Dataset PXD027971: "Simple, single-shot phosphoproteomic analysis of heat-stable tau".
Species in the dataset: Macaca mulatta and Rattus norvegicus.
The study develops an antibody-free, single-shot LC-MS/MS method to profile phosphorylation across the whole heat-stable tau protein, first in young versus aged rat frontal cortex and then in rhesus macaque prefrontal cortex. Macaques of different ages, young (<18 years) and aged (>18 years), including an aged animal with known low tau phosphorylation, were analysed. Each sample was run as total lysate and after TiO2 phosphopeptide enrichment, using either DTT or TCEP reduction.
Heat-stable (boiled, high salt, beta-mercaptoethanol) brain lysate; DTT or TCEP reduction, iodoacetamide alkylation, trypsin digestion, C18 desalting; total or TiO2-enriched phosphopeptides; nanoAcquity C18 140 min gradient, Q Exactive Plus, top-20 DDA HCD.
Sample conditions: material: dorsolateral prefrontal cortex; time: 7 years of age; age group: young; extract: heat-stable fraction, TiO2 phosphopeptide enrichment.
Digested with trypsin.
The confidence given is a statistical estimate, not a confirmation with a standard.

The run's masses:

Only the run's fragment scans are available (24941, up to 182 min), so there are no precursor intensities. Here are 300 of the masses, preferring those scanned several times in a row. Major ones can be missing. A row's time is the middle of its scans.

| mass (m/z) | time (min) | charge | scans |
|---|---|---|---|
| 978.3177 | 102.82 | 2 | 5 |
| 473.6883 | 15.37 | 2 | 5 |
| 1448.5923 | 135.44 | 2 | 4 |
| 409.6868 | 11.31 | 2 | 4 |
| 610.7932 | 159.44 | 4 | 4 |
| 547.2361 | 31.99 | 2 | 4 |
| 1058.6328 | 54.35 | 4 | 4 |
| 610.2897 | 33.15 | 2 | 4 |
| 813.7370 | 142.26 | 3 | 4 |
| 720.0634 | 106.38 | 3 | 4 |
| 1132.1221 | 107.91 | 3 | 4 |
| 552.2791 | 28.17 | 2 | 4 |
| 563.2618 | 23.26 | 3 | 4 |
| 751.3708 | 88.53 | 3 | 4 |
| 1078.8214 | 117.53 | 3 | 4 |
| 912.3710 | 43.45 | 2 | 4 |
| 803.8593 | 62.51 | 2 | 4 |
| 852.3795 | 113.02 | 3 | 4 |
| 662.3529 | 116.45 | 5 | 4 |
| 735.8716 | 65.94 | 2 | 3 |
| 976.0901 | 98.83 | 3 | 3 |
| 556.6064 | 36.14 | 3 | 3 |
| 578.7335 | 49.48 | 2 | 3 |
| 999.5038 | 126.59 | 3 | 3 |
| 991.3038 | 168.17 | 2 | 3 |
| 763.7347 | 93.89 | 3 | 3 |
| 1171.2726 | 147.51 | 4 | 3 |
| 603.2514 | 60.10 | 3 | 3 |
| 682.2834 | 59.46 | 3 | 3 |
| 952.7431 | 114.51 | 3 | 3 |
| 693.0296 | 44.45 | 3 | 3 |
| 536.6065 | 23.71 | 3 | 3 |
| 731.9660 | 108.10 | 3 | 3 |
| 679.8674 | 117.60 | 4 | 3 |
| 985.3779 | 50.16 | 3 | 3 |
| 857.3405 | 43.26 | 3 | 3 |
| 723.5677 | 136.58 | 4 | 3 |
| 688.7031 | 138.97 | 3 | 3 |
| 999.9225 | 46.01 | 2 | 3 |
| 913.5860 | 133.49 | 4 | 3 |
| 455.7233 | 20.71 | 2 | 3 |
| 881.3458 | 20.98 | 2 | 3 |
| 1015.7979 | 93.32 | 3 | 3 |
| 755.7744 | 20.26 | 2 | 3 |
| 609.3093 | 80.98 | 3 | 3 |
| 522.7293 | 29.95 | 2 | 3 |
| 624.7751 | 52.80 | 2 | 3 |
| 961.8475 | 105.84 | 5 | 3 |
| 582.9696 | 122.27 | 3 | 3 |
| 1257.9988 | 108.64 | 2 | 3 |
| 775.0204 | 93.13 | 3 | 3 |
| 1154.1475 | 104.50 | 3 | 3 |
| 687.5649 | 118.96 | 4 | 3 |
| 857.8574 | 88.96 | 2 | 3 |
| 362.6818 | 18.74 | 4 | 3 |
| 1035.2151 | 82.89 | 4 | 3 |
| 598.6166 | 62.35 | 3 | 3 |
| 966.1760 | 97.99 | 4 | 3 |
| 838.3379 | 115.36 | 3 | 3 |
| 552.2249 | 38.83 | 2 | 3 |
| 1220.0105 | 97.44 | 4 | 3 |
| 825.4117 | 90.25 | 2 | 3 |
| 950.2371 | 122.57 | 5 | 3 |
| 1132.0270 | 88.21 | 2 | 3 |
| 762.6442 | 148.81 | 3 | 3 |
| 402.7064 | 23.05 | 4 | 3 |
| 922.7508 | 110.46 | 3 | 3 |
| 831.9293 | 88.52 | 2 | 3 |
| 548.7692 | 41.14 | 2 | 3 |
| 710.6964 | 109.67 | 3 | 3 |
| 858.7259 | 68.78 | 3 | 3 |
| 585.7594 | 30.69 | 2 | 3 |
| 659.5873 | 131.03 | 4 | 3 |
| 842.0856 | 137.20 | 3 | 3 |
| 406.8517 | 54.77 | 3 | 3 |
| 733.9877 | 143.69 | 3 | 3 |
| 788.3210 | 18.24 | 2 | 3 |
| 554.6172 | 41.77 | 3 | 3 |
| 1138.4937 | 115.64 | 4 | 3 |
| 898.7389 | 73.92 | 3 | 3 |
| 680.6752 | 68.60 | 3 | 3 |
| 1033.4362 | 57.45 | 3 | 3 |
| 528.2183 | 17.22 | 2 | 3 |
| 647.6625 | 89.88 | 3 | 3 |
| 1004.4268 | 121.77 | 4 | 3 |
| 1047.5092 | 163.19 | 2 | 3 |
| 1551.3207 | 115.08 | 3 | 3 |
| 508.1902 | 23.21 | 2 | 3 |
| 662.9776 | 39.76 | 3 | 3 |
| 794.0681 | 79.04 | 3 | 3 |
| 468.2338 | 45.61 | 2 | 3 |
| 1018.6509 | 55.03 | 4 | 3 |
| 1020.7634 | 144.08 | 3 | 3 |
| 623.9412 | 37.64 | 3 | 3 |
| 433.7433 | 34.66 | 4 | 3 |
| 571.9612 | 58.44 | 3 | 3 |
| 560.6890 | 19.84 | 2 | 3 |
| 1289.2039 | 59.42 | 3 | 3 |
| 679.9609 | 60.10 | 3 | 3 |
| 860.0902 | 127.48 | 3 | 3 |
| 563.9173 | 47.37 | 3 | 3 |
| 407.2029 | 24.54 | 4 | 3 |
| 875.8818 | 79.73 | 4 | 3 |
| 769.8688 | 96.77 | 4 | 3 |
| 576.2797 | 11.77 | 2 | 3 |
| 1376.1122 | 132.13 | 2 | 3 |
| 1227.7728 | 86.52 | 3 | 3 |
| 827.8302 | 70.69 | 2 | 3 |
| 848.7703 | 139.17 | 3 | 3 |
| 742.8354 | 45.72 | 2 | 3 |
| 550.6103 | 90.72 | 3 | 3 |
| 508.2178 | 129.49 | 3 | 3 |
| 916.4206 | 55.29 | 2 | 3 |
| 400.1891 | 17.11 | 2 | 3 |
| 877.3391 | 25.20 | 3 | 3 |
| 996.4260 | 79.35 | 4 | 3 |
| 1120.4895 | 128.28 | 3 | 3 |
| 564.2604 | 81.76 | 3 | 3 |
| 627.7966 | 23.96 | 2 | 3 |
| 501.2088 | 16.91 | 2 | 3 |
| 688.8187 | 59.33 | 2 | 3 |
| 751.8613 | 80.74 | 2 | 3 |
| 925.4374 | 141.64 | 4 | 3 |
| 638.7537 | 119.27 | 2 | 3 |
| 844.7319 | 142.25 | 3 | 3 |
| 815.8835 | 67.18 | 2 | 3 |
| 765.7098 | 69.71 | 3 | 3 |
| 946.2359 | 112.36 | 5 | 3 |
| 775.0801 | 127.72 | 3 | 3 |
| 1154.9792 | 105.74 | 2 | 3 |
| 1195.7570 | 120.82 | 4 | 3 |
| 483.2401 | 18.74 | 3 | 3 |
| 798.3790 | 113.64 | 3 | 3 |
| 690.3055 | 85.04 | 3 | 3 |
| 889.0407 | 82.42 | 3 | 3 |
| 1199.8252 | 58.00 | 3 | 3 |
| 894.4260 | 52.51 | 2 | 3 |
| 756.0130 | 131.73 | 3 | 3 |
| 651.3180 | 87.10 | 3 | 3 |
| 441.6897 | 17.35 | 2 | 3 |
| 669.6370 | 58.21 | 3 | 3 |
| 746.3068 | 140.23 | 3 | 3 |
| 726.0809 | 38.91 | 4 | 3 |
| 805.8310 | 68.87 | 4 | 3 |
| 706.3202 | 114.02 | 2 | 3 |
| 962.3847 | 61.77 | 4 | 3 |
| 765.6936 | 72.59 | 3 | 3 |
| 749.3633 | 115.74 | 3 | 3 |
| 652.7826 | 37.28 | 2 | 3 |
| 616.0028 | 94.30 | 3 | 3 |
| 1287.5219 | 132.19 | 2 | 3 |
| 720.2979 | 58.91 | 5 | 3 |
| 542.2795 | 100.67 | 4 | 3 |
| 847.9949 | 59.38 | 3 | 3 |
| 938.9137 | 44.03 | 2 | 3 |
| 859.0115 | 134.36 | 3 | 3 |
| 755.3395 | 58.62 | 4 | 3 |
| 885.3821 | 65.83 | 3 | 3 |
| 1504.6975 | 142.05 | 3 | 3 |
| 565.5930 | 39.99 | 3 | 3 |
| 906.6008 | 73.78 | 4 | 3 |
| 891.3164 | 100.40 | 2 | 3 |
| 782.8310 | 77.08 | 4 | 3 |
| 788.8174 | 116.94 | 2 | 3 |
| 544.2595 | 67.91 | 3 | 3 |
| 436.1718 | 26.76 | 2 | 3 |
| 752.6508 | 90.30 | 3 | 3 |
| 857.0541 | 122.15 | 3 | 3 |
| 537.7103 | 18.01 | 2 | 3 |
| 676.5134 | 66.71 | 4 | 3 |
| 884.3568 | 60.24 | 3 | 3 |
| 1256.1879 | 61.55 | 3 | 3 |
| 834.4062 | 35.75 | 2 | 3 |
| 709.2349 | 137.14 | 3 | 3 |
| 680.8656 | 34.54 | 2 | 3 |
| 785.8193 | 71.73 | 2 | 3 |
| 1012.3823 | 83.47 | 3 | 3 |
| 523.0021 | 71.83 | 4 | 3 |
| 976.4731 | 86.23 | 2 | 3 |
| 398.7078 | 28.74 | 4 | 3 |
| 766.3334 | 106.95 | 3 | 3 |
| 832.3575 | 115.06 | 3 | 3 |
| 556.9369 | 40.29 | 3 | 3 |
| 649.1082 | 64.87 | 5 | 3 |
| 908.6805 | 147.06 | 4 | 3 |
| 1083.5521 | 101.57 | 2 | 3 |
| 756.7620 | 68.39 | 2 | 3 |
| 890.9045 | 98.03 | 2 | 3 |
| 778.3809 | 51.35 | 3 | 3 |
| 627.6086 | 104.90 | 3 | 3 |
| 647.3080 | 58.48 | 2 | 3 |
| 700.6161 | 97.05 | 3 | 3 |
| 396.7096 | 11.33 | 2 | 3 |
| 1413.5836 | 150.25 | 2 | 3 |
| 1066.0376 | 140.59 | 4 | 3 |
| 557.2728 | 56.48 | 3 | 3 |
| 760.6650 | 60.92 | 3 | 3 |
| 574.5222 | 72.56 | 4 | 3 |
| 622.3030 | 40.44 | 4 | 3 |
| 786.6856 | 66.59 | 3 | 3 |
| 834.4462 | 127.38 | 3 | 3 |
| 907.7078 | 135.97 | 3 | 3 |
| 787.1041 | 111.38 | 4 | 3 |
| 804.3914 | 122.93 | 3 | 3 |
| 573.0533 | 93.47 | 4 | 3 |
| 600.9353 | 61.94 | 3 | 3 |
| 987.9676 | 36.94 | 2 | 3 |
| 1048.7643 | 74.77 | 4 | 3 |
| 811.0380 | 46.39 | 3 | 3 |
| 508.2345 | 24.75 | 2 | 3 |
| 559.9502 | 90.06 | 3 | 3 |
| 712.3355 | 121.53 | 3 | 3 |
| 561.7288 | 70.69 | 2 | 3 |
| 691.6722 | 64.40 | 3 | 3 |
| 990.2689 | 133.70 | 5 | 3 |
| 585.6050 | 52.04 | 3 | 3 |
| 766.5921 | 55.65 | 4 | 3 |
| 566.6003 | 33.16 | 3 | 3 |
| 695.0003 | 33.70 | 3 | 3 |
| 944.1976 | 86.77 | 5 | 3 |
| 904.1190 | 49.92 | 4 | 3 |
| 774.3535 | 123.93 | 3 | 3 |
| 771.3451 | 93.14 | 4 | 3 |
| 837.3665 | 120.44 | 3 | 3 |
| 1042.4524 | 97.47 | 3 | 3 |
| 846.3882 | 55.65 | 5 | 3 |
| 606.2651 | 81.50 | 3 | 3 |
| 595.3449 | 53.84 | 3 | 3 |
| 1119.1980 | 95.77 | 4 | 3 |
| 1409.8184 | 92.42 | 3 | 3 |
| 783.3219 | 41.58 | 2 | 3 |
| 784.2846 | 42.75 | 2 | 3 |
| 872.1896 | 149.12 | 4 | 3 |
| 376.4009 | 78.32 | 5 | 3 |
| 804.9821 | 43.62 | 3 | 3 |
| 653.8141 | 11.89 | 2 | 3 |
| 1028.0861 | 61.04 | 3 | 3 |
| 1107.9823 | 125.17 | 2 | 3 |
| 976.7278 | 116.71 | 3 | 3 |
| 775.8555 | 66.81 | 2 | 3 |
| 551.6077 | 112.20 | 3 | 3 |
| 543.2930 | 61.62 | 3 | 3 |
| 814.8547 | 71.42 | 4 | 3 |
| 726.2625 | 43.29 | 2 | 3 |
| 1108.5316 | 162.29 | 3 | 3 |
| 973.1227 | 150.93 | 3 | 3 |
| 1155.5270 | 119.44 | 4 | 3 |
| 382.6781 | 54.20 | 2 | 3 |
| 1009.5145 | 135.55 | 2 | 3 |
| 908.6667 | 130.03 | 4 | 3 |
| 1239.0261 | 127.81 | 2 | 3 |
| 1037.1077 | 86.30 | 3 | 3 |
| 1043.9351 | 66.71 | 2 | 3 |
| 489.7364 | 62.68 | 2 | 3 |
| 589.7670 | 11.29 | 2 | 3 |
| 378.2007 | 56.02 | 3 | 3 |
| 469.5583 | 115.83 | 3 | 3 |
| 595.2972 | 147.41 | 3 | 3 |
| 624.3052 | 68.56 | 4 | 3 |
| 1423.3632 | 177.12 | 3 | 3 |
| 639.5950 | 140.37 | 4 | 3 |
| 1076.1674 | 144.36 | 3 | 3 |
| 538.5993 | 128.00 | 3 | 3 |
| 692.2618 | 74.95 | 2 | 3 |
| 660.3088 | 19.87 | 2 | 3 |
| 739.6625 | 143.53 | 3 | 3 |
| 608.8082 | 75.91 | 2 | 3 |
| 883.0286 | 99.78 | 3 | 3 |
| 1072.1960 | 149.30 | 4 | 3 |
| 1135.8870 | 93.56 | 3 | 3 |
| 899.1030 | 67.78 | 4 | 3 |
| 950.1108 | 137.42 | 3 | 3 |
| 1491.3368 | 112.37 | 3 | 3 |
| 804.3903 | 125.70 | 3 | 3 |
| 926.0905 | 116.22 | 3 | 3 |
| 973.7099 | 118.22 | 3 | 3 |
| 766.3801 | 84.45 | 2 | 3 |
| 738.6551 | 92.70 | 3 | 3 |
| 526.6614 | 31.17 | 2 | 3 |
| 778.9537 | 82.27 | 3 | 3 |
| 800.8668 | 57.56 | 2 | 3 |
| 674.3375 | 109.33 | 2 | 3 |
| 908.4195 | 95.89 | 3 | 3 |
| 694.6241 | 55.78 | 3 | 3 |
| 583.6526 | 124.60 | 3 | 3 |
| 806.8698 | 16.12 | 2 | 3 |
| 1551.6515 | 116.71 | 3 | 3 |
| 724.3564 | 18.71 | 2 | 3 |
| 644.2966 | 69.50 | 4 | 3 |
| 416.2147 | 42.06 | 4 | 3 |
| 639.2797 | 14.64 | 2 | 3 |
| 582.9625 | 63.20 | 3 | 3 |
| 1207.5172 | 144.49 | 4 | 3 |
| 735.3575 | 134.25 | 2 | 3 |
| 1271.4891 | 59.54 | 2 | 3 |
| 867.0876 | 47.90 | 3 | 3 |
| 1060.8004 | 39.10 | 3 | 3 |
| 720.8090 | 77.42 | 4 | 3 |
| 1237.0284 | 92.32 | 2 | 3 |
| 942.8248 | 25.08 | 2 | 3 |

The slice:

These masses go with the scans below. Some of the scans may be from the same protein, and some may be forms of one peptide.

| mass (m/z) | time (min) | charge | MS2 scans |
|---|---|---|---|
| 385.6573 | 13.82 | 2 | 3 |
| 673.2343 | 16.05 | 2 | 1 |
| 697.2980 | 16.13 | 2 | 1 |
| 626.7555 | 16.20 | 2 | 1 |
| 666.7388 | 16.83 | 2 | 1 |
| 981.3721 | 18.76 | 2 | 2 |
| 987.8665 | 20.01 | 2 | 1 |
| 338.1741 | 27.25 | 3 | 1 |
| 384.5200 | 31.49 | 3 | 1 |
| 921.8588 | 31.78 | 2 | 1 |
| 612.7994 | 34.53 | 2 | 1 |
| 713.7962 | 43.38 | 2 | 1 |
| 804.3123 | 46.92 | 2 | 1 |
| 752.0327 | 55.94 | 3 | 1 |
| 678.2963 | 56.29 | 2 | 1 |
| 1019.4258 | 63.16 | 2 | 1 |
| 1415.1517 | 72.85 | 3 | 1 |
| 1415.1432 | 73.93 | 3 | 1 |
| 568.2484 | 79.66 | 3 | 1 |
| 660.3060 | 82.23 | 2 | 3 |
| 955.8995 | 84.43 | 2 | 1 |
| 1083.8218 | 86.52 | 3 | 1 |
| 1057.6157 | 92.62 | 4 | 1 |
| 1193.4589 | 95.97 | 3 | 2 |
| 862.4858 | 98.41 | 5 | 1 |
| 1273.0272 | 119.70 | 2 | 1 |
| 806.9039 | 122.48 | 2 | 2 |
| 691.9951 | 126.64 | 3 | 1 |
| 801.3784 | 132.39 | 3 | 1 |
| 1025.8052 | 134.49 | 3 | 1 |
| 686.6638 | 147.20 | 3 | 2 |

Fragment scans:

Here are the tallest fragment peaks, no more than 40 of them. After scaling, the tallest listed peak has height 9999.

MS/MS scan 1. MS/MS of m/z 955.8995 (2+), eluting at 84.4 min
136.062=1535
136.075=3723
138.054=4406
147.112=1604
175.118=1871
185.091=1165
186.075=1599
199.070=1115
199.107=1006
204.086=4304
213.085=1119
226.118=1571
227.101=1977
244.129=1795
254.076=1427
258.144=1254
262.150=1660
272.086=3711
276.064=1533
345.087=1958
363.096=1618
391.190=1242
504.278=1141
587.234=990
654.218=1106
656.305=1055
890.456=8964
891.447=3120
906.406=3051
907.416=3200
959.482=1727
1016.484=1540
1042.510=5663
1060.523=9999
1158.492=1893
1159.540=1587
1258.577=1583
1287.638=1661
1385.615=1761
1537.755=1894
Match: DC(+57.02)SYGAVTS(+79.97)PTSTLESR, probability 0.98
From: Tetratricopeptide repeat, ankyrin repeat and coiled-coil containing 2 (TANC2, F6Z3C1)
Peak identities: y1+ +R at 175.118, y2+ +S at 262.150, y3+ +E at 391.190, y4+ +L at 504.278, y8+ at 890.456, y10+ +TS(+79.97) at 1158.492, y13+ +GAV at 1385.615, b2+ +DC(+57.02) at 276.064, b3+ +S at 363.096, b6+ +YGA at 654.218, y9-H3PO4+ at 959.482, y10-H3PO4+ at 1060.523, y13-H3PO4+ at 1287.638, y15-H3PO4+ at 1537.755, b3-H2O+ at 345.087, int(PT) at 199.107, imm Y at 136.075

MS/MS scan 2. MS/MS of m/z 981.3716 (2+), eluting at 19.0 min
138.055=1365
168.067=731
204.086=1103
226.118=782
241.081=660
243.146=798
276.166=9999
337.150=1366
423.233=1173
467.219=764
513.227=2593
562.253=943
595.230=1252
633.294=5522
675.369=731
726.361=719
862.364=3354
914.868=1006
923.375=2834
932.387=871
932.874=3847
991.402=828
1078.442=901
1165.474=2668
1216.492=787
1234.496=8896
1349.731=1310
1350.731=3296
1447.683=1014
Match: EEENKS(+79.97)SSEGGDAGNDTR, probability 0.85
From: HDGF like 3 (HDGFL3, F7EE47)
Peak identities: y2+ +TR at 276.166, y5+ +GND at 562.253, y6+ +A at 633.294, y9+ +GGD at 862.364, y10+ +E at 991.402, y11+ +S at 1078.442, y12+ +S at 1165.474, y13-H3PO4+ at 1234.496, b2-H2O+ at 241.081, precursor-H3PO4++ at 932.387, int(NK) at 243.146

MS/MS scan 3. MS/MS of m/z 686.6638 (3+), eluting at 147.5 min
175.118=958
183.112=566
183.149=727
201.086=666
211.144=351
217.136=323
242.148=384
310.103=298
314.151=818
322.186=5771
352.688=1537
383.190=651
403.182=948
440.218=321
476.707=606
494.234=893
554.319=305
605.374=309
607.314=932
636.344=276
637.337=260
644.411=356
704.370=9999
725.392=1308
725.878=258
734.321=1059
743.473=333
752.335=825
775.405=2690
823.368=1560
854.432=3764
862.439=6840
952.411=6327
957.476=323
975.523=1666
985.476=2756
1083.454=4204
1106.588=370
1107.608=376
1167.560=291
Match: S(+79.97)RVDLTAEMISAPLGDFR, probability 0.95
From: CDC42 effector protein 4 (CDC42EP4, F7F354)
Peak identities: y1+ +R at 175.118, y2+ +F at 322.186, y4+ +GD at 494.234, y5+ +L at 607.314, y6+ +P at 704.370, y6++ at 352.688, y7+ +A at 775.405, y8+ +S at 862.439, y9+ +I at 975.523, b6+ at 752.335, b7+ +A at 823.368, b8+ +E at 952.411, b8++ at 476.707, b9+ +M at 1083.454, b6-H2O+ at 734.321, b7-H3PO4+ at 725.392, b7-H2O++ at 403.182, b8-H3PO4+ at 854.432, b9-H3PO4+ at 985.476, int(PL-CO) at 183.149, int(AE) at 201.086, int(PL) at 211.144, int(PLGD) at 383.190

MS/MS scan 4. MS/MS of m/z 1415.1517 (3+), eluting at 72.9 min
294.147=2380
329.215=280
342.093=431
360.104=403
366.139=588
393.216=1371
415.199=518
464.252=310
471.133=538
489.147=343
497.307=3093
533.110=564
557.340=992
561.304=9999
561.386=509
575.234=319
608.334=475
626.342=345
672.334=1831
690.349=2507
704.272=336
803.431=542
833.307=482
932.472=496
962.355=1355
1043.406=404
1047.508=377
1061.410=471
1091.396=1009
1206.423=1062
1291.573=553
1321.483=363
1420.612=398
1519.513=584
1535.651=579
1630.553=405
Match: KEDSDEEEEDDS(+79.97)EEDDEDDEDEDEDEDEIEPAVM(+15.99)K, probability 0.99
From: Nucleolin (NCL, H9H3Z4)
Peak identities: y2+ +M(+15.99)K at 294.147, y3+ +V at 393.216, y4+ +A at 464.252, y5+ +P at 561.304, y6+ +E at 690.349, y7+ +I at 803.431, y8+ +E at 932.472, y9+ +D at 1047.508, y11+ +DE at 1291.573, y12+ +E at 1420.612, y13+ +D at 1535.651, y25++ at 1519.513, b5+ at 575.234, b6+ +E at 704.272, b7+ +E at 833.307, b8+ +E at 962.355, b9+ +E at 1091.396, b10+ +D at 1206.423, y3-CH4SO+ at 329.215, y5-CH4SO+ at 497.307, y6-H2O+ at 672.334, int(EDD-H2O) at 342.093, int(EDD) at 360.104, int(PAVM(+15.99)) at 415.199, int(EEDD) at 489.147

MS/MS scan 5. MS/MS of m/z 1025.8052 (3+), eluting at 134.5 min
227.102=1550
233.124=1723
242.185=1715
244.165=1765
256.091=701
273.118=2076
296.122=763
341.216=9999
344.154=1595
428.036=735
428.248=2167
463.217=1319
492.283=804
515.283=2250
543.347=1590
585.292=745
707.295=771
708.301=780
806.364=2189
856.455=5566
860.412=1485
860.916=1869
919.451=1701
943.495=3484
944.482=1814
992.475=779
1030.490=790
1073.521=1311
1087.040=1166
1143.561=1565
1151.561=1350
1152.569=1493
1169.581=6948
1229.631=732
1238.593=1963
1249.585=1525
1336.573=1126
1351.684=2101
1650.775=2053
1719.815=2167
Match: ASGQSFEVILKS(+79.97)PSDLS(+79.97)PESPMLSSPPK, probability 0.90; ASGQSFEVILKSPS(+79.97)DLS(+79.97)PESPMLSSPPK, probability 0.10
From: Stathmin (STMN3, F6V0C3)
Peak identities under the best match: y2+ +PK at 244.165, y3+ +P at 341.216, y4+ +S at 428.248, y5+ +S at 515.283, y8+ +PML at 856.455, y9+ +S at 943.495, y11+ +PE at 1169.581, y11++ at 585.292, y12+ +S(+79.97) at 1336.573, y22++ at 1249.585, b4+ at 344.154, b7+ +SFE at 707.295, b8+ +V at 806.364, b9+ +I at 919.451, y11-H2O+ at 1151.561, y12-H3PO4+ at 1238.593, y13-H3PO4+ at 1351.684, int(PE) at 227.102, int(LK) at 242.185, int(SGQ) at 273.118, int(SFEV) at 463.217, y11-H2O+ isotope at 1152.569

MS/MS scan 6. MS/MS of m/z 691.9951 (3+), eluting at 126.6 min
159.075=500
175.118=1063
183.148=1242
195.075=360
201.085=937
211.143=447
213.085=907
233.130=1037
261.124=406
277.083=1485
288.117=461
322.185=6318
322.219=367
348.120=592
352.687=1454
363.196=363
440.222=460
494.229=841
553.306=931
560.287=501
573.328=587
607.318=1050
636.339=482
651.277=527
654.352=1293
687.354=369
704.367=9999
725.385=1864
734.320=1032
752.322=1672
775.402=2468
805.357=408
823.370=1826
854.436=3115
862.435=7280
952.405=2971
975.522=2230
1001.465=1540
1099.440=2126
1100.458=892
Relative to scan 3, the neutral mass is about 15.99 Da heavier. The peaks in common include that scan's y2+, y4+, y5+, y6+, y6++, y7+, y8+ and y9+. Shifted by that mass: scan 3's b9+ to 1099.440.
Match: S(+79.97)RVDLTAEM(+15.99)ISAPLGDFR, probability 0.99
From: CDC42 effector protein 4 (CDC42EP4, F7F354)
Peak identities: y1+ +R at 175.118, y2+ +F at 322.185, y4+ +GD at 494.229, y5+ +L at 607.318, y6+ +P at 704.367, y6++ at 352.687, y7+ +A at 775.402, y8+ +S at 862.435, y9+ +I at 975.522, b5+ at 651.277, b6+ +T at 752.322, b7+ +A at 823.370, b8+ +E at 952.405, b9+ +M(+15.99) at 1099.440, b13++ at 734.320, b4-H3PO4+ at 440.222, b5-H3PO4+ at 553.306, b6-H3PO4+ at 654.352, b7-H3PO4+ at 725.385, b7-H2O+ at 805.357, b7-H3PO4++ at 363.196, b8-H3PO4+ at 854.436, b9-H3PO4+ at 1001.465, int(SA) at 159.075, int(PL-CO) at 183.148, int(AE) at 201.085, int(PL) at 211.143, int(M(+15.99)I-CO) at 233.130, int(M(+15.99)I) at 261.124, int(EM(+15.99)) at 277.083, int(AEM(+15.99)) at 348.120

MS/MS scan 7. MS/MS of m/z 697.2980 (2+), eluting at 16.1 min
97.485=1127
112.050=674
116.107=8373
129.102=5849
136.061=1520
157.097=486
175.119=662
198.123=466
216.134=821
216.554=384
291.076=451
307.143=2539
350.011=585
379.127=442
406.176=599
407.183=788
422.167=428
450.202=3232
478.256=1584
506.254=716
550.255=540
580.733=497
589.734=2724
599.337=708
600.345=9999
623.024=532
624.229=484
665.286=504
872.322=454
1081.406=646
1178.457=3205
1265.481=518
Match: KSPGDEDDKDC(+57.02)K, probability 0.99
From: HDGF like 3 (HDGFL3, F7EE47)
Peak identities: y2+ +C(+57.02)K at 307.143, y3+ +D at 422.167, y4+ +K at 550.255, y5+ +D at 665.286, y9+ at 1081.406, y10+ +P at 1178.457, y10++ at 589.734, y11+ +S at 1265.481, b2+ +KS at 216.134, y1-H2O+ at 129.102, y10-H2O++ at 580.733, b2-H2O+ at 198.123

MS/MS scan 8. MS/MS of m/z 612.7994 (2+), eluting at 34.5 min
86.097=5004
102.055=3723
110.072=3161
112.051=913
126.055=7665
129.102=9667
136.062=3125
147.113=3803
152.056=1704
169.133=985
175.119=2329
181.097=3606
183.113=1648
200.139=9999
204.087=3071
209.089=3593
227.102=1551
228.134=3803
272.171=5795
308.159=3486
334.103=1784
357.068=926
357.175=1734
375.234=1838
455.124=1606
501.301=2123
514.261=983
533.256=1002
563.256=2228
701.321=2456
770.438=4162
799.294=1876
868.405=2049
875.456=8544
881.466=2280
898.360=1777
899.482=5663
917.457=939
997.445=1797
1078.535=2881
Match: NLETVS(+79.97)PEKK, probability 0.85
From: Nuclear protein MDM1 (MDM1, A0A1D5QPW0)
Peak identities: y1+ +K at 147.113, y4+ +PEK at 501.301, y7+ +TVS(+79.97) at 868.405, y8+ +E at 997.445, b2+ +NL at 228.134, b3+ +E at 357.175, y1-H2O+ at 129.102, y7-H3PO4+ at 770.438, y8-H3PO4+ at 899.482, a2+ at 200.139, imm L/I at 86.097, imm E at 102.055

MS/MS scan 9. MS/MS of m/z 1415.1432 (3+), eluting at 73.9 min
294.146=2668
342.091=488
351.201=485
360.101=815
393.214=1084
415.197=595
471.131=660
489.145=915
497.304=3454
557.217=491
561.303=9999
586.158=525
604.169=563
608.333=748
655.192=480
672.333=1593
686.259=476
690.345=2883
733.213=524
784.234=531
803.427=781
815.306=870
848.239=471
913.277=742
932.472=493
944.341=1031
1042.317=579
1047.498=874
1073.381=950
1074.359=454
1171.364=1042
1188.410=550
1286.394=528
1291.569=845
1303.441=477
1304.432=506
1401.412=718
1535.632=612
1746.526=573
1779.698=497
Same precursor as scan 4. A modification may sit on another residue here, which would move the fragments between the two sites. The peaks in common include that scan's y3+, y5+, y6+, y7+, y8+, y9+, y11+ and y13+.
Match: KEDS(+79.97)DEEEEDDSEEDDEDDEDEDEDEDEIEPAVM(+15.99)K, probability 0.90
From: Nucleolin (NCL, H9H3Z4)
Peak identities: y2+ +M(+15.99)K at 294.146, y3+ +V at 393.214, y5+ +PA at 561.303, y6+ +E at 690.345, y7+ +I at 803.427, y8+ +E at 932.472, y9+ +D at 1047.498, y11+ +DE at 1291.569, y13+ +DE at 1535.632, y15+ +DE at 1779.698, b5+ at 655.192, b6+ +E at 784.234, b7+ +E at 913.277, b8+ +E at 1042.317, b9+ +E at 1171.364, b10+ +D at 1286.394, b11+ +D at 1401.412, b14+ +SEE at 1746.526, y5-CH4SO+ at 497.304, y6-H2O+ at 672.333, b5-H3PO4+ at 557.217, b6-H3PO4+ at 686.259, b7-H3PO4+ at 815.306, b8-H3PO4+ at 944.341, b9-H3PO4+ at 1073.381, b10-H3PO4+ at 1188.410, b11-H3PO4+ at 1303.441, int(EDD-H2O) at 342.091, int(EDD) at 360.101, int(PAVM(+15.99)) at 415.197, int(EEDD) at 489.145

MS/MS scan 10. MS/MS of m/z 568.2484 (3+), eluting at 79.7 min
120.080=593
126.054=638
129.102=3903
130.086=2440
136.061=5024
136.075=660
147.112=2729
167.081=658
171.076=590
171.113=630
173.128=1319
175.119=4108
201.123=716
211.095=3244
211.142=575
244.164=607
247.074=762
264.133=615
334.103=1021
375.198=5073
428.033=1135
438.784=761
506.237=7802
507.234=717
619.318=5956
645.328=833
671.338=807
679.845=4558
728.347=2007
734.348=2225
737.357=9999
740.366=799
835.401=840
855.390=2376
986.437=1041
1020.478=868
Match: MDS(+79.97)LRGQTDLMAER, probability 0.98
From: Synaptic vesicle glycoprotein 2B (SV2B, F6VJM4)
Peak identities: y1+ +R at 175.119, y3+ +AE at 375.198, y4+ +M at 506.237, y5+ +L at 619.318, y6+ +D at 734.348, y7+ +T at 835.401, y9+ +GQ at 1020.478, y11++ +LR at 645.328, b2+ +MD at 247.074, y12-H3PO4++ at 679.845, y13-H3PO4++ at 737.357, b9-H3PO4+ at 986.437

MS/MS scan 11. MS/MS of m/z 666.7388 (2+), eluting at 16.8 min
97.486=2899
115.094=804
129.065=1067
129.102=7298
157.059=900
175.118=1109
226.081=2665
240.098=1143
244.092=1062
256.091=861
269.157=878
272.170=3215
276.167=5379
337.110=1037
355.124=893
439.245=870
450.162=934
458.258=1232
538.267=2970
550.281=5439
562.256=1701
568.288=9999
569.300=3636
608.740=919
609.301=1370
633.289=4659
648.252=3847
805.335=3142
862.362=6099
Compared with scan 2, the neutral mass is about 629.27 Da lighter. Recurring here: that scan's y2+, y5+, y6+ and y9+.
Match: SS(+79.97)SEGGDAGNDTR, probability 0.55; S(+79.97)SSEGGDAGNDTR, probability 0.30; SSS(+79.97)EGGDAGNDTR, probability 0.15
From: HDGF like 3 (HDGFL3, F7EE47)
Peak identities under the best match: y1+ +R at 175.118, y2+ +T at 276.167, y5+ +GND at 562.256, y6+ +A at 633.289, y8+ +GD at 805.335, y9+ +G at 862.362, b2-H3PO4+ at 157.059, b3-H3PO4+ at 244.092

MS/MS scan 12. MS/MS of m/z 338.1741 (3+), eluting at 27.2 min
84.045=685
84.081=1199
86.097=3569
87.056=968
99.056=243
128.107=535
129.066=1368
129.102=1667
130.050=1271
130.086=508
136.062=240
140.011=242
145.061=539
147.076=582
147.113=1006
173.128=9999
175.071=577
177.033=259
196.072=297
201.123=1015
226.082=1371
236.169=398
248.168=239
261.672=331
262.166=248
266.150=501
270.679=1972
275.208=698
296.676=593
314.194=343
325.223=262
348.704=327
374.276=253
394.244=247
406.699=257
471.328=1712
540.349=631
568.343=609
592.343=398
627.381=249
Match: SLSSS(+79.97)PVKK, probability 0.98
From: CDC42 effector protein 4 (CDC42EP4, F7F354)
Peak identities: y1+ +K at 147.113, y2+ +K at 275.208, y3+ +V at 374.276, y4+ +P at 471.328, y4++ at 236.169, y7++ +SSS(+79.97) at 406.699, b2+ +SL at 201.123, y1-H2O+ at 129.102, y1-NH3+ at 130.086, y5-H3PO4+ at 540.349, y5-H3PO4++ at 270.679, y6-H3PO4+ at 627.381, y6-H3PO4++ at 314.194, a2+ at 173.128, int(SS-CO) at 147.076, int(SS) at 175.071, int(PVK) at 325.223, imm K-NH3 at 84.081, imm L/I at 86.097

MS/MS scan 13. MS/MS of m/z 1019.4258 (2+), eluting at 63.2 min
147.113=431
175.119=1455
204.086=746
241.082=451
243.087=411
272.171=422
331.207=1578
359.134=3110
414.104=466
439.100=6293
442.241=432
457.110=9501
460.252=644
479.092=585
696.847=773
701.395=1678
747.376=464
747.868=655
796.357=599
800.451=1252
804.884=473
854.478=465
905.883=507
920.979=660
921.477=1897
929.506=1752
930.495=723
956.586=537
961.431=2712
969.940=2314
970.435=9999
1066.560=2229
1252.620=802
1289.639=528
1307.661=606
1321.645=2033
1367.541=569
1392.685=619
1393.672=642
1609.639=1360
Match: SEDDTAS(+79.97)GEHEVQIEGVR, probability 0.99
From: Synaptic vesicle 2-related protein (SVOP, H9EN75)
Peak identities: y1+ +R at 175.119, y3+ +GV at 331.207, y4+ +E at 460.252, y6+ +QI at 701.395, y7+ +V at 800.451, y8+ +E at 929.506, y9+ +H at 1066.560, y11+ +GE at 1252.620, y14++ +TAS(+79.97) at 796.357, y4-H2O+ at 442.241, y12-H3PO4+ at 1321.645, y13-H3PO4+ at 1392.685, y13-H3PO4++ at 696.847, y14-H3PO4++ at 747.376, y15-H3PO4++ at 804.884, b13-H3PO4+ at 1367.541, b15-H3PO4+ at 1609.639, precursor-H3PO4++ at 970.435

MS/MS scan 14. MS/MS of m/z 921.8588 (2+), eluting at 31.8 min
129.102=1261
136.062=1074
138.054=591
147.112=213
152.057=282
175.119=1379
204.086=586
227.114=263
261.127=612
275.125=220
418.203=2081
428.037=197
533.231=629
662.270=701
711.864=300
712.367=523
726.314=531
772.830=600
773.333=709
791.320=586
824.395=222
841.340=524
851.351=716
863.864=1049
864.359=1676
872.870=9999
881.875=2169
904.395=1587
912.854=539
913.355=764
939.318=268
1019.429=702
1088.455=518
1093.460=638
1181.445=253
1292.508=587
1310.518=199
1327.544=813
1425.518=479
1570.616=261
Match: AENGERS(+79.97)DLEEDNER, probability 0.99
From: Zinc finger CCCH domain-containing protein 15 (ZC3H15, A0A5F8AKK6)
Peak identities: y1+ +R at 175.119, y3+ +NE at 418.203, y4+ +D at 533.231, y5+ +E at 662.270, y6+ +E at 791.320, y7+ +L at 904.395, y8+ +D at 1019.429, b8+ at 939.318, b10+ +LE at 1181.445, b12+ +ED at 1425.518, y9-H3PO4+ at 1088.455, y13-H3PO4++ at 772.830, b7-H3PO4+ at 726.314, b8-H3PO4+ at 841.340, b12-H3PO4+ at 1327.544, b14-H3PO4+ at 1570.616, precursor-H3PO4++ at 872.870, precursor-H2O++ at 912.854, precursor-NH3++ at 913.355, y13-H3PO4++ isotope at 773.333

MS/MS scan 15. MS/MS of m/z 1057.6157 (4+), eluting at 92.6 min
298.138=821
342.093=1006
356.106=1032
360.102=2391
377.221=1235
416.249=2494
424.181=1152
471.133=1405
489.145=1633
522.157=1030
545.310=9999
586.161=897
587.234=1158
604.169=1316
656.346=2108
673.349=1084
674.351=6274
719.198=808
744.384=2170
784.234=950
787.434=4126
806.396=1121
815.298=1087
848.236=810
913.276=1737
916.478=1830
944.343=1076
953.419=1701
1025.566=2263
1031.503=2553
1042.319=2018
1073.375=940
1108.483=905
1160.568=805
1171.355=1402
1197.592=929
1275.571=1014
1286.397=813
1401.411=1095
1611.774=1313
Compared with scan 9, this peptide measures about 15.97 Da lighter. The peaks in common include scan 9's b6+, b7+, b8+, b9+, b10+ and b11+. Shifted by that mass: that scan's y8+ to 916.478, y9+ to 1031.503, y11+ to 1275.571.
Match: KEDS(+79.97)DEEEEDDSEEDDEDDEDEDEDEDEIEPAVMK, probability 0.90
From: Nucleolin (NCL, H9H3Z4)
Peak identities: y3+ +VMK at 377.221, y5+ +PA at 545.310, y6+ +E at 674.351, y7+ +I at 787.434, y8+ +E at 916.478, y9+ +D at 1031.503, y11+ +DE at 1275.571, b6+ at 784.234, b7+ +E at 913.276, b8+ +E at 1042.319, b9+ +E at 1171.355, b10+ +D at 1286.397, b11+ +D at 1401.411, y6-H2O+ at 656.346, b4-H2O+ at 522.157, b7-H3PO4+ at 815.298, b8-H3PO4+ at 944.343, b9-H3PO4+ at 1073.375, int(EPA) at 298.138, int(EDD-H2O) at 342.093, int(EDD) at 360.102, int(EEDD) at 489.145

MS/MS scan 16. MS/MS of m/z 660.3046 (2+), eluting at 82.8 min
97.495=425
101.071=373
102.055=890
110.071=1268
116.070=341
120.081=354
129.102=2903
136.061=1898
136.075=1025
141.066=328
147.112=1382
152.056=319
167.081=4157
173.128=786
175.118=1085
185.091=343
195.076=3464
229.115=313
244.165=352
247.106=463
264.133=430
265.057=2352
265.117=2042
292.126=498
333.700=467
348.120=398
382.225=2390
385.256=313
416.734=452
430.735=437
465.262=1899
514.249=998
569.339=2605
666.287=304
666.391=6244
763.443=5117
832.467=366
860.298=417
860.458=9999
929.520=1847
Match: EYPS(+79.97)PPPSPLR, probability 0.99
From: Tetratricopeptide repeat, ankyrin repeat and coiled-coil containing 2 (TANC2, F6Z3C1)
Peak identities: y1+ +R at 175.118, y3+ +PL at 385.256, y5+ +PS at 569.339, y6+ +P at 666.391, y6++ at 333.700, y7+ +P at 763.443, y7++ at 382.225, y9++ +PS(+79.97) at 514.249, y8-H3PO4+ at 832.467, y8-H3PO4++ at 416.734, y9-H3PO4+ at 929.520, y9-H3PO4++ at 465.262, a1+ at 102.055, a2+ at 265.117, int(PS-H2O) at 167.081, int(PS) at 185.091, int(PS(+79.97)) at 265.057, imm Y at 136.075

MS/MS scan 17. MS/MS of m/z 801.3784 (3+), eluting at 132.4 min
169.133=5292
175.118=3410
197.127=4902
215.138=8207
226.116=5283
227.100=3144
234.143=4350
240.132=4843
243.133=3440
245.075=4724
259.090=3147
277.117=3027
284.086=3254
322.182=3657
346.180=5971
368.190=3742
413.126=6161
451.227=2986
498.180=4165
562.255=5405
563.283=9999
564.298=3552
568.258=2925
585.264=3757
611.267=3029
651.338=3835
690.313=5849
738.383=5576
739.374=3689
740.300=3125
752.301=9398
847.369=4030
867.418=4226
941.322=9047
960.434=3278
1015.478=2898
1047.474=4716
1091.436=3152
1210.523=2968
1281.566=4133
Match: ELPVPAAQWEAYDELQTDGNR, probability 0.90
From: BH3-interacting domain death agonist (BID, F6WQU1)
Peak identities: y1+ +R at 175.118, y3+ +GN at 346.180, y5+ +TD at 562.255, y6+ +Q at 690.313, y9+ +DEL at 1047.474, y10+ +Y at 1210.523, y11+ +A at 1281.566, b2+ +EL at 243.133, a2+ at 215.138, int(PAA) at 240.132, int(PAAQ) at 368.190

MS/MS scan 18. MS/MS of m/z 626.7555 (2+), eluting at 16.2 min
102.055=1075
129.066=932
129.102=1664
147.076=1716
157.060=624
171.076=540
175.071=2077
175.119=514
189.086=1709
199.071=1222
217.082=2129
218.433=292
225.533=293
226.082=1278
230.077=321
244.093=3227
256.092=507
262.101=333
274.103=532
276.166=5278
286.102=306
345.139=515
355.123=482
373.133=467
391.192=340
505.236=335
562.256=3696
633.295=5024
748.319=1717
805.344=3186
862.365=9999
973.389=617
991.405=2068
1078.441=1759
Compared with scan 2, the neutral mass is about 709.23 Da lighter. Recurring here: scan 2's y2+, y5+, y6+, y9+, y10+ and y11+.
Match: SSSEGGDAGNDTR, probability 0.99
From: HDGF like 3 (HDGFL3, F7EE47)
Peak identities: y1+ +R at 175.119, y2+ +T at 276.166, y3+ +D at 391.192, y4+ +N at 505.236, y5+ +G at 562.256, y6+ +A at 633.295, y7+ +D at 748.319, y8+ +G at 805.344, y9+ +G at 862.365, y10+ +E at 991.405, y11+ +S at 1078.441, b2+ +SS at 175.071, b3+ +S at 262.101, y10-H2O+ at 973.389, b2-H2O+ at 157.060, b3-H2O+ at 244.093, b4-H2O+ at 373.133, a2+ at 147.076, int(AG) at 129.066, int(SE-CO) at 189.086, int(SE-H2O) at 199.071, int(SE) at 217.082, int(ND) at 230.077, int(SEG-H2O) at 256.092, int(SEG) at 274.103, imm E at 102.055

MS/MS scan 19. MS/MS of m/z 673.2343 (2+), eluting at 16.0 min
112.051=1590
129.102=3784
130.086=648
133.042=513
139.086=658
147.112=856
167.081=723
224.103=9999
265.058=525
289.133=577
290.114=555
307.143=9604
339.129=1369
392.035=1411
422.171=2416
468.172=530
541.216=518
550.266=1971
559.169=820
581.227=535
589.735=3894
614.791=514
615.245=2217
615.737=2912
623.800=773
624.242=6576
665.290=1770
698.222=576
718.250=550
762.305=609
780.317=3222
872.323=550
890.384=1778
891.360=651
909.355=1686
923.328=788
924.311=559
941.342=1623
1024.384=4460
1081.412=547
Against scan 7, this peptide measures about 48.13 Da lighter. The peaks in common include that scan's y2+, y3+, y4+, y5+, y9+ and y10++.
Match: S(+79.97)PGDEDDKDC(+57.02)K, probability 0.99
From: HDGF like 3 (HDGFL3, F7EE47)
Peak identities: y1+ +K at 147.112, y2+ +C(+57.02) at 307.143, y3+ +D at 422.171, y4+ +K at 550.266, y5+ +D at 665.290, y6+ +D at 780.317, y7+ +E at 909.355, y8+ +D at 1024.384, y9+ +G at 1081.412, y9++ at 541.216, y10++ +P at 589.735, b2+ +S(+79.97)P at 265.058, b8+ at 924.311, y1-H2O+ at 129.102, y1-NH3+ at 130.086, y2-H2O+ at 289.133, y2-NH3+ at 290.114, y6-H2O+ at 762.305, y7-H2O+ at 891.360, y10-NH3++ at 581.227, b2-H3PO4+ at 167.081, b3-H3PO4+ at 224.103, b4-H3PO4+ at 339.129, b5-H3PO4+ at 468.172, b7-H3PO4+ at 698.222, b9-H3PO4+ at 941.342, precursor-H3PO4++ at 624.242, imm C(cam) at 133.042

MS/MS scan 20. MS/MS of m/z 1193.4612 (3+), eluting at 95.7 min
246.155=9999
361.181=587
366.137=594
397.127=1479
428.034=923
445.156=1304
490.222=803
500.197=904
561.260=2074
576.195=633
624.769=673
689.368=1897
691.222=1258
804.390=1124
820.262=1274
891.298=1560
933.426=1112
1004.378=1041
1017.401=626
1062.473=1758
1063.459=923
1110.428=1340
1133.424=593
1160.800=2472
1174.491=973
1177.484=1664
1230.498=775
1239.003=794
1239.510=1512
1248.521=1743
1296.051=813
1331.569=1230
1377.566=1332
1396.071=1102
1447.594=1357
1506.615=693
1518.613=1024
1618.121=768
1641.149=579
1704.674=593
Match: none found

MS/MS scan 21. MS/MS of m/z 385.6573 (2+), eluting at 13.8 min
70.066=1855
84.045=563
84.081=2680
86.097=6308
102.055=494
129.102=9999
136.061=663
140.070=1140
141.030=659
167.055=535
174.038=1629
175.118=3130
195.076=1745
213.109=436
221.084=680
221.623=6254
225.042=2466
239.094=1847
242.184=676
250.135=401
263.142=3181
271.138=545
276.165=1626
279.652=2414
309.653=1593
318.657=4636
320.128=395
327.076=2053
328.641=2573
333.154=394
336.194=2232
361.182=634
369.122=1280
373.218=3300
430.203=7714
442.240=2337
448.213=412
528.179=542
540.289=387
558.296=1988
Match: KAAS(+79.97)EAN, probability 0.60
From: Olfactory receptor (EGK_06202, G7ND87), if the peptide is right
Peak identities: imm E-H2O at 84.045, imm K-NH3 at 84.081, imm E at 102.055

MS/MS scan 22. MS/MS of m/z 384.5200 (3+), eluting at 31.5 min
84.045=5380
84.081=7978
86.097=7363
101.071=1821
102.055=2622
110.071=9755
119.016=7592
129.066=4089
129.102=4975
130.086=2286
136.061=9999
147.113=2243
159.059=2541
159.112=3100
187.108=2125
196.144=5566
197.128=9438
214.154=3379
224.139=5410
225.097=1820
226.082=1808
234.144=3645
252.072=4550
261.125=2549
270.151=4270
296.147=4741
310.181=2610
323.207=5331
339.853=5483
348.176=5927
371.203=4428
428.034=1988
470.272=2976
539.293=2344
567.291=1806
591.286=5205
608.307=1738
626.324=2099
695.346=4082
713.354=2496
Match: QLVSSS(+79.97)VHSK, probability 0.90; QLVSS(+79.97)SVHSK, probability 0.05
From: CDC42 effector protein 4 (CDC42EP4, F7F354)
Peak identities under the best match: y1+ +K at 147.113, y2+ +S at 234.144, y3+ +H at 371.203, y4+ +V at 470.272, y1-H2O+ at 129.102, y1-NH3+ at 130.086, y5-H3PO4+ at 539.293, y5-H3PO4++ at 270.151, y6-H3PO4+ at 626.324, y7-H3PO4+ at 713.354, b2-H2O+ at 224.139, b3-H2O+ at 323.207, a1+ at 101.071, a2+ at 214.154, imm Q-NH3 at 84.045, imm K-NH3 at 84.081, imm L/I at 86.097, imm H at 110.071

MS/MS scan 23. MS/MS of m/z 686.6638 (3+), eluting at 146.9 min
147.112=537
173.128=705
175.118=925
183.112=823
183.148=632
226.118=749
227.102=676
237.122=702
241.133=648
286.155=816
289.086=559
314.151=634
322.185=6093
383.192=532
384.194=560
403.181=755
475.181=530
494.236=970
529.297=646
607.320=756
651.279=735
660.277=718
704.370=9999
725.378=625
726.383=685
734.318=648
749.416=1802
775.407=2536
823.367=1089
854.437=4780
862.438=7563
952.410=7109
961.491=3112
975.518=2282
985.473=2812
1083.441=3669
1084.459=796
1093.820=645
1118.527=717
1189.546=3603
The same precursor as scan 3. The peaks in common include that scan's y1+, y2+, y4+, y5+, y6+, y7+, y8+ and y9+.
Match: S(+79.97)RVDLTAEMISAPLGDFR, probability 0.95
From: CDC42 effector protein 4 (CDC42EP4, F7F354)
Peak identities: y1+ +R at 175.118, y2+ +F at 322.185, y4+ +GD at 494.236, y5+ +L at 607.320, y6+ +P at 704.370, y7+ +A at 775.407, y8+ +S at 862.438, y9+ +I at 975.518, b5+ at 651.279, b7+ +TA at 823.367, b8+ +E at 952.410, b9+ +M at 1083.441, b6-H2O+ at 734.318, b7-H2O++ at 403.181, b8-H3PO4+ at 854.437, b9-H3PO4+ at 985.473, int(PLGD) at 383.192

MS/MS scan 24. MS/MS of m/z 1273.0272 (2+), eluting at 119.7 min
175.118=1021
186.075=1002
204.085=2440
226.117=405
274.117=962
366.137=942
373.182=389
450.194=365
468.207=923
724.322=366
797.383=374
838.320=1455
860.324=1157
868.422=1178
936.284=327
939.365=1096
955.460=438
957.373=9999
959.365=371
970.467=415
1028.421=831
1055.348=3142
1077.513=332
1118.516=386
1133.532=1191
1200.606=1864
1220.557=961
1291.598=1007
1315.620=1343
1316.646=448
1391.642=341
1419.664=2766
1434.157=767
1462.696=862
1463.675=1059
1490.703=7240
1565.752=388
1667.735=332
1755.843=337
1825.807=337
Match: SWVYSPLHYSAQAPPASDGES(+79.97)DT, probability 0.45; SWVYSPLHYSAQAPPAS(+79.97)DGESDT, probability 0.40; SWVYSPLHYSAQAPPASDGESDT(+79.97), probability 0.05
From: PIPK domain-containing protein (EGK_09912, G7NLV0)
Peak identities under the best match: y10+ at 1055.348, b2+ +SW at 274.117, b3+ +V at 373.182, b8+ at 970.467, b9+ +Y at 1133.532, b10+ +S at 1220.557, b11+ +A at 1291.598, b12+ +Q at 1419.664, b13+ +A at 1490.703, b16+ +PPA at 1755.843, y9-H3PO4+ at 860.324, y10-H3PO4+ at 957.373, y11-H3PO4+ at 1028.421, b17-NH3+ at 1825.807, a13+ at 1462.696, int(YSAQ) at 450.194, int(PPASD) at 468.207

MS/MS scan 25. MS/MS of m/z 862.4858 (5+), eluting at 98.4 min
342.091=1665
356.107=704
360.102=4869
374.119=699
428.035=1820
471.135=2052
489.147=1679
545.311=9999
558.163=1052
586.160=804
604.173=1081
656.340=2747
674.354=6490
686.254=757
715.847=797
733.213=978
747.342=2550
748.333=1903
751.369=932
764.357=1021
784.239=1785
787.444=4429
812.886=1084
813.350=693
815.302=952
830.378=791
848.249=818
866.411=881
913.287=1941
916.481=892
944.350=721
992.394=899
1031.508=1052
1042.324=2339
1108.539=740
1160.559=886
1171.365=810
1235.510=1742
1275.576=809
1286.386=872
Match: KEDS(+79.97)DEEEEDDS(+79.97)EEDDEDDEDEDEDEDEIEPAVMK as its M+1 isotope, probability 0.90
From: Nucleolin (NCL, H9H3Z4)
Peak identities: y5+ at 545.311, y6+ +E at 674.354, y7+ +I at 787.444, y8+ +E at 916.481, y9+ +D at 1031.508, y10+ +E at 1160.559, y11+ +D at 1275.576, b6+ at 784.239, b7+ +E at 913.287, b8+ +E at 1042.324, b9+ +E at 1171.365, b10+ +D at 1286.386, y6-H2O+ at 656.340, b7-H3PO4+ at 815.302, b8-H3PO4+ at 944.350, int(EDD-H2O) at 342.091, int(DEE-H2O) at 356.107, int(EDD) at 360.102, int(DEE) at 374.119, int(EEDD) at 489.147

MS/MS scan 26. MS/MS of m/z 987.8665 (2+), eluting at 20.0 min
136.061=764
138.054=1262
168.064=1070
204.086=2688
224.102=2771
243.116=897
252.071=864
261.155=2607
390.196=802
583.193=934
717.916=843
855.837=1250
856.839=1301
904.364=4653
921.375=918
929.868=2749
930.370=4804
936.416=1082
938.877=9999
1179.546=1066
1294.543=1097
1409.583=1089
Relative to scan 19, this peptide measures about 629.26 Da heavier. Moved by the same mass, divided by the ion's charge: scan 19's y2+ to 936.416 (y7+ here), y4+ to 1179.546 (y9+ here), y5+ to 1294.543 (y10+ here), y6+ to 1409.583 (y11+ here), y9++ to 855.837 (y14++ here).
Match: S(+79.97)PGDEDDKDC(+57.02)KEEENK, probability 0.99
From: HDGF like 3 (HDGFL3, F7EE47)
Peak identities: y2+ +NK at 261.155, y3+ +E at 390.196, y7+ at 936.416, y9+ +KD at 1179.546, y10+ +D at 1294.543, y11+ +D at 1409.583, y14++ +GDE at 855.837, y15++ +P at 904.364, b3-H3PO4+ at 224.102, b6-H3PO4+ at 583.193, precursor-H3PO4++ at 938.877

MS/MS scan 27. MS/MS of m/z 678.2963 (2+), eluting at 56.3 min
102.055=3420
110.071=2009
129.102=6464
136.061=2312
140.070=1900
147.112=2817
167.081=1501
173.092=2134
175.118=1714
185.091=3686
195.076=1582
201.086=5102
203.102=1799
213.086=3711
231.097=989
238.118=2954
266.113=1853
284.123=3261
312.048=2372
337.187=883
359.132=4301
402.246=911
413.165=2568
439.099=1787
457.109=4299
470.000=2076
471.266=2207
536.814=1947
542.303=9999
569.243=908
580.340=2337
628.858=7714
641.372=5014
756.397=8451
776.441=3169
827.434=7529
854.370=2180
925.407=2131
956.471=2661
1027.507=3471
Match: ETAEADVAS(+79.97)LNR, probability 0.99
From: Tropomyosin alpha-1 chain isoform 6 (TPM1, H9F3B5)
Peak identities: y1+ +R at 175.118, y3+ +LN at 402.246, y4+ +S(+79.97) at 569.243, y7+ +DVA at 854.370, y8+ +A at 925.407, b2+ +ET at 231.097, y4-H3PO4+ at 471.266, y5-H3PO4+ at 542.303, y6-H3PO4+ at 641.372, y7-H3PO4+ at 756.397, y8-H3PO4+ at 827.434, y9-H3PO4+ at 956.471, y10-H3PO4+ at 1027.507, b2-H2O+ at 213.086, b3-H2O+ at 284.123, b4-H2O+ at 413.165, a1+ at 102.055, a2+ at 203.102, int(TA) at 173.092, int(AE) at 201.086

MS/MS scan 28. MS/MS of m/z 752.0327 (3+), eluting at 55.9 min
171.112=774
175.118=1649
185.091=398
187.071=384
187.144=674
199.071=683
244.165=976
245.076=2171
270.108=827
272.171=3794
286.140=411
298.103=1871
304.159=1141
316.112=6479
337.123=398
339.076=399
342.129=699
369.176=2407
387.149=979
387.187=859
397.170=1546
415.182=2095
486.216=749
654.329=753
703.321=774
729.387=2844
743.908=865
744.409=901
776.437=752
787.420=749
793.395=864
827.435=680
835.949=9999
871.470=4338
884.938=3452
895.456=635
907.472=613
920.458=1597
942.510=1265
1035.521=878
Match: not identified

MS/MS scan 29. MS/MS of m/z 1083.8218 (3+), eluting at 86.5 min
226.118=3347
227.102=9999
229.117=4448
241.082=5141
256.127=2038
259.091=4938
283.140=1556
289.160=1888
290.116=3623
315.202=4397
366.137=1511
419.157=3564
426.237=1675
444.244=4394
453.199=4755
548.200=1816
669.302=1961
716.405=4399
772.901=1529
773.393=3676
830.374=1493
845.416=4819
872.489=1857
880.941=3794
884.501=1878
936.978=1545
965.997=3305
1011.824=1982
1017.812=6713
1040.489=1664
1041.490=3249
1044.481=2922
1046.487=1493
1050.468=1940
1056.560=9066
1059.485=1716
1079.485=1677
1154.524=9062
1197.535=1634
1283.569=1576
Match: unknown

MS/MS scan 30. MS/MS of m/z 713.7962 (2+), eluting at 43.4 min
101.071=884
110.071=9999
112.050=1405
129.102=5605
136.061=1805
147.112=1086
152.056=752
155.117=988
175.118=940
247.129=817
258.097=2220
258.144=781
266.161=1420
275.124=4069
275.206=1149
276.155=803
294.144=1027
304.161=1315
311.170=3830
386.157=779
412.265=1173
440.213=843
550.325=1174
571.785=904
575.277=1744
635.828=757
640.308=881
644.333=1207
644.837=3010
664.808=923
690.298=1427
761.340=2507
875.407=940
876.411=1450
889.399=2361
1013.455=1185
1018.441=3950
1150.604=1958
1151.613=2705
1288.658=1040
Match: S(+79.97)LQEQADAAEER, probability 0.99
From: Tropomyosin alpha-1 chain isoform 6 (TPM1, H9F3B5)
Peak identities: y1+ +R at 175.118, y2+ +E at 304.161, y5+ +AAE at 575.277, y6+ +D at 690.298, y7+ +A at 761.340, y8+ +Q at 889.399, y9+ +E at 1018.441, b3-H3PO4+ at 311.170, b4-H3PO4+ at 440.213, precursor-H3PO4++ at 664.808, imm Q at 101.071

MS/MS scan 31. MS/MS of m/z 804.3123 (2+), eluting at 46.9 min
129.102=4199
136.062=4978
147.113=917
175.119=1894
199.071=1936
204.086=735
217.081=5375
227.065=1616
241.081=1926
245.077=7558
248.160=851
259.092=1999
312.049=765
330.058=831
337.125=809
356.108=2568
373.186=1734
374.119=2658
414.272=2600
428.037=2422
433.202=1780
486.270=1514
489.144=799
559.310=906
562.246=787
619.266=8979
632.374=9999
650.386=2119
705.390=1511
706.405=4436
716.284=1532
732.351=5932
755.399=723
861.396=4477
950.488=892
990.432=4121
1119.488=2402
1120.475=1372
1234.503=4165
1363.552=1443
Match: unidentified

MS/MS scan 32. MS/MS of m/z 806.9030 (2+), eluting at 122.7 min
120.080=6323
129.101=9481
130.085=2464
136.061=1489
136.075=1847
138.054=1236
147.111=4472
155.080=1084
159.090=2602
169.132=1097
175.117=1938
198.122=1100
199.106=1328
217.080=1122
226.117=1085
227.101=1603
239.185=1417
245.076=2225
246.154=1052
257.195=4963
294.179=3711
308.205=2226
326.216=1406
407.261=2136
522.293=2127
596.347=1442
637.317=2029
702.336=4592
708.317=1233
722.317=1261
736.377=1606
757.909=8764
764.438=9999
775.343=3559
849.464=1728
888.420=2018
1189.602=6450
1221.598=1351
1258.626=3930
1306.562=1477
Match: KKS(+79.97)PNELVDDLFK, probability 0.99
From: NSFL1 cofactor p47 (NSFL1C, F6XMH7)
Peak identities: y1+ +K at 147.111, y2+ +F at 294.179, y3+ +L at 407.261, y4+ +D at 522.293, y5+ +D at 637.317, y6+ +V at 736.377, y7+ +L at 849.464, y10+ +PNE at 1189.602, b2+ +KK at 257.195, y1-H2O+ at 129.101, y1-NH3+ at 130.085, y11-H3PO4+ at 1258.626, b2-H2O+ at 239.185, b3-H3PO4+ at 326.216, precursor-H3PO4++ at 757.909, imm F at 120.080

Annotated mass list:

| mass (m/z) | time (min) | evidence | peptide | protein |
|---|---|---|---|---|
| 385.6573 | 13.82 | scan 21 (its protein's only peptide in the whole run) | KAAS(+79.97)EAN (uncertain) | Olfactory receptor (G7ND87), if the peptide is right (rests on one peptide) |
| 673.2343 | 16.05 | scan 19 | S(+79.97)PGDEDDKDC(+57.02)K | HDGFL3 |
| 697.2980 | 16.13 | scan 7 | KSPGDEDDKDC(+57.02)K | HDGFL3 |
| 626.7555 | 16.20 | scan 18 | SSSEGGDAGNDTR | HDGFL3 |
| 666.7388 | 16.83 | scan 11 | SS(+79.97)SEGGDAGNDTR (site uncertain) | HDGFL3 |
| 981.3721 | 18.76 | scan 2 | EEENKS(+79.97)SSEGGDAGNDTR | HDGFL3 |
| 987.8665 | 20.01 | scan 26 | S(+79.97)PGDEDDKDC(+57.02)KEEENK | HDGFL3 |
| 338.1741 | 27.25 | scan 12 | SLSSS(+79.97)PVKK | CDC42EP4 |
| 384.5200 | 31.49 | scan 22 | QLVSSS(+79.97)VHSK (site uncertain) | CDC42EP4 |
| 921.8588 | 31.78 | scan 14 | AENGERS(+79.97)DLEEDNER | ZC3H15 |
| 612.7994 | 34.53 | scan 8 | NLETVS(+79.97)PEKK | MDM1 |
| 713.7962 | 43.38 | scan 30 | S(+79.97)LQEQADAAEER | TPM1 |
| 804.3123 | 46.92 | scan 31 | unknown | - |
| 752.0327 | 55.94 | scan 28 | unknown | - |
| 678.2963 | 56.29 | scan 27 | ETAEADVAS(+79.97)LNR | TPM1 |
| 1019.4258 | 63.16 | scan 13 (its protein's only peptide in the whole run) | SEDDTAS(+79.97)GEHEVQIEGVR | SVOP (rests on one peptide) |
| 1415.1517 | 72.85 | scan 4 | KEDSDEEEEDDS(+79.97)EEDDEDDEDEDEDEDEIEPAVM(+15.99)K | NCL |
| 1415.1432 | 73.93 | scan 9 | KEDS(+79.97)DEEEEDDSEEDDEDDEDEDEDEDEIEPAVM(+15.99)K | NCL |
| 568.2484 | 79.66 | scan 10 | MDS(+79.97)LRGQTDLMAER | SV2B |
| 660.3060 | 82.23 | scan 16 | EYPS(+79.97)PPPSPLR | TANC2 |
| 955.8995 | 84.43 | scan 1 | DC(+57.02)SYGAVTS(+79.97)PTSTLESR | TANC2 |
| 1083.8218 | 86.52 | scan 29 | unknown | - |
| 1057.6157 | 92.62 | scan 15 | KEDS(+79.97)DEEEEDDSEEDDEDDEDEDEDEDEIEPAVMK | NCL |
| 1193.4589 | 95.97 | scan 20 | unknown | - |
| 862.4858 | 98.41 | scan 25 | KEDS(+79.97)DEEEEDDS(+79.97)EEDDEDDEDEDEDEDEIEPAVMK as its M+1 isotope | NCL |
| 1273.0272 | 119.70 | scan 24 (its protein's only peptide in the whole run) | SWVYSPLHYSAQAPPASDGES(+79.97)DT (site uncertain) | PIPK domain-containing protein (G7NLV0) (rests on one peptide) |
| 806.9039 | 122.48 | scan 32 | KKS(+79.97)PNELVDDLFK | NSFL1C |
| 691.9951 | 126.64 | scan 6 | S(+79.97)RVDLTAEM(+15.99)ISAPLGDFR | CDC42EP4 |
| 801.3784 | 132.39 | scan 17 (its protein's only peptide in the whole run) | ELPVPAAQWEAYDELQTDGNR | BID (rests on one peptide) |
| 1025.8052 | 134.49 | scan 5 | ASGQSFEVILKS(+79.97)PSDLS(+79.97)PESPMLSSPPK (site uncertain) | STMN3 |
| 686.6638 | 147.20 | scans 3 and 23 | S(+79.97)RVDLTAEMISAPLGDFR | CDC42EP4 |

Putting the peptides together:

- Scans 1 and 16: 2 peptides of Tetratricopeptide repeat, ankyrin repeat and coiled-coil containing 2 (TANC2, F6Z3C1). These scans cover residues 235-251 and 1614-1624 of its 2077 residues.
- Scans 2, 7, 11, 18, 19 and 26: 5 peptides of HDGF like 3 (HDGFL3, F7EE47). These scans cover residues 161-190 of its 212 residues.
- Scans 3, 6, 12, 22 and 23: 3 peptides of CDC42 effector protein 4 (CDC42EP4, F7F354). These scans cover residues 6-15, 18-35 and 138-146 of its 356 residues.
- Scans 27 and 30: 2 peptides of Tropomyosin alpha-1 chain isoform 6 (TPM1, H9F3B5). These scans cover residues 34-45 and 61-72 of its 266 residues.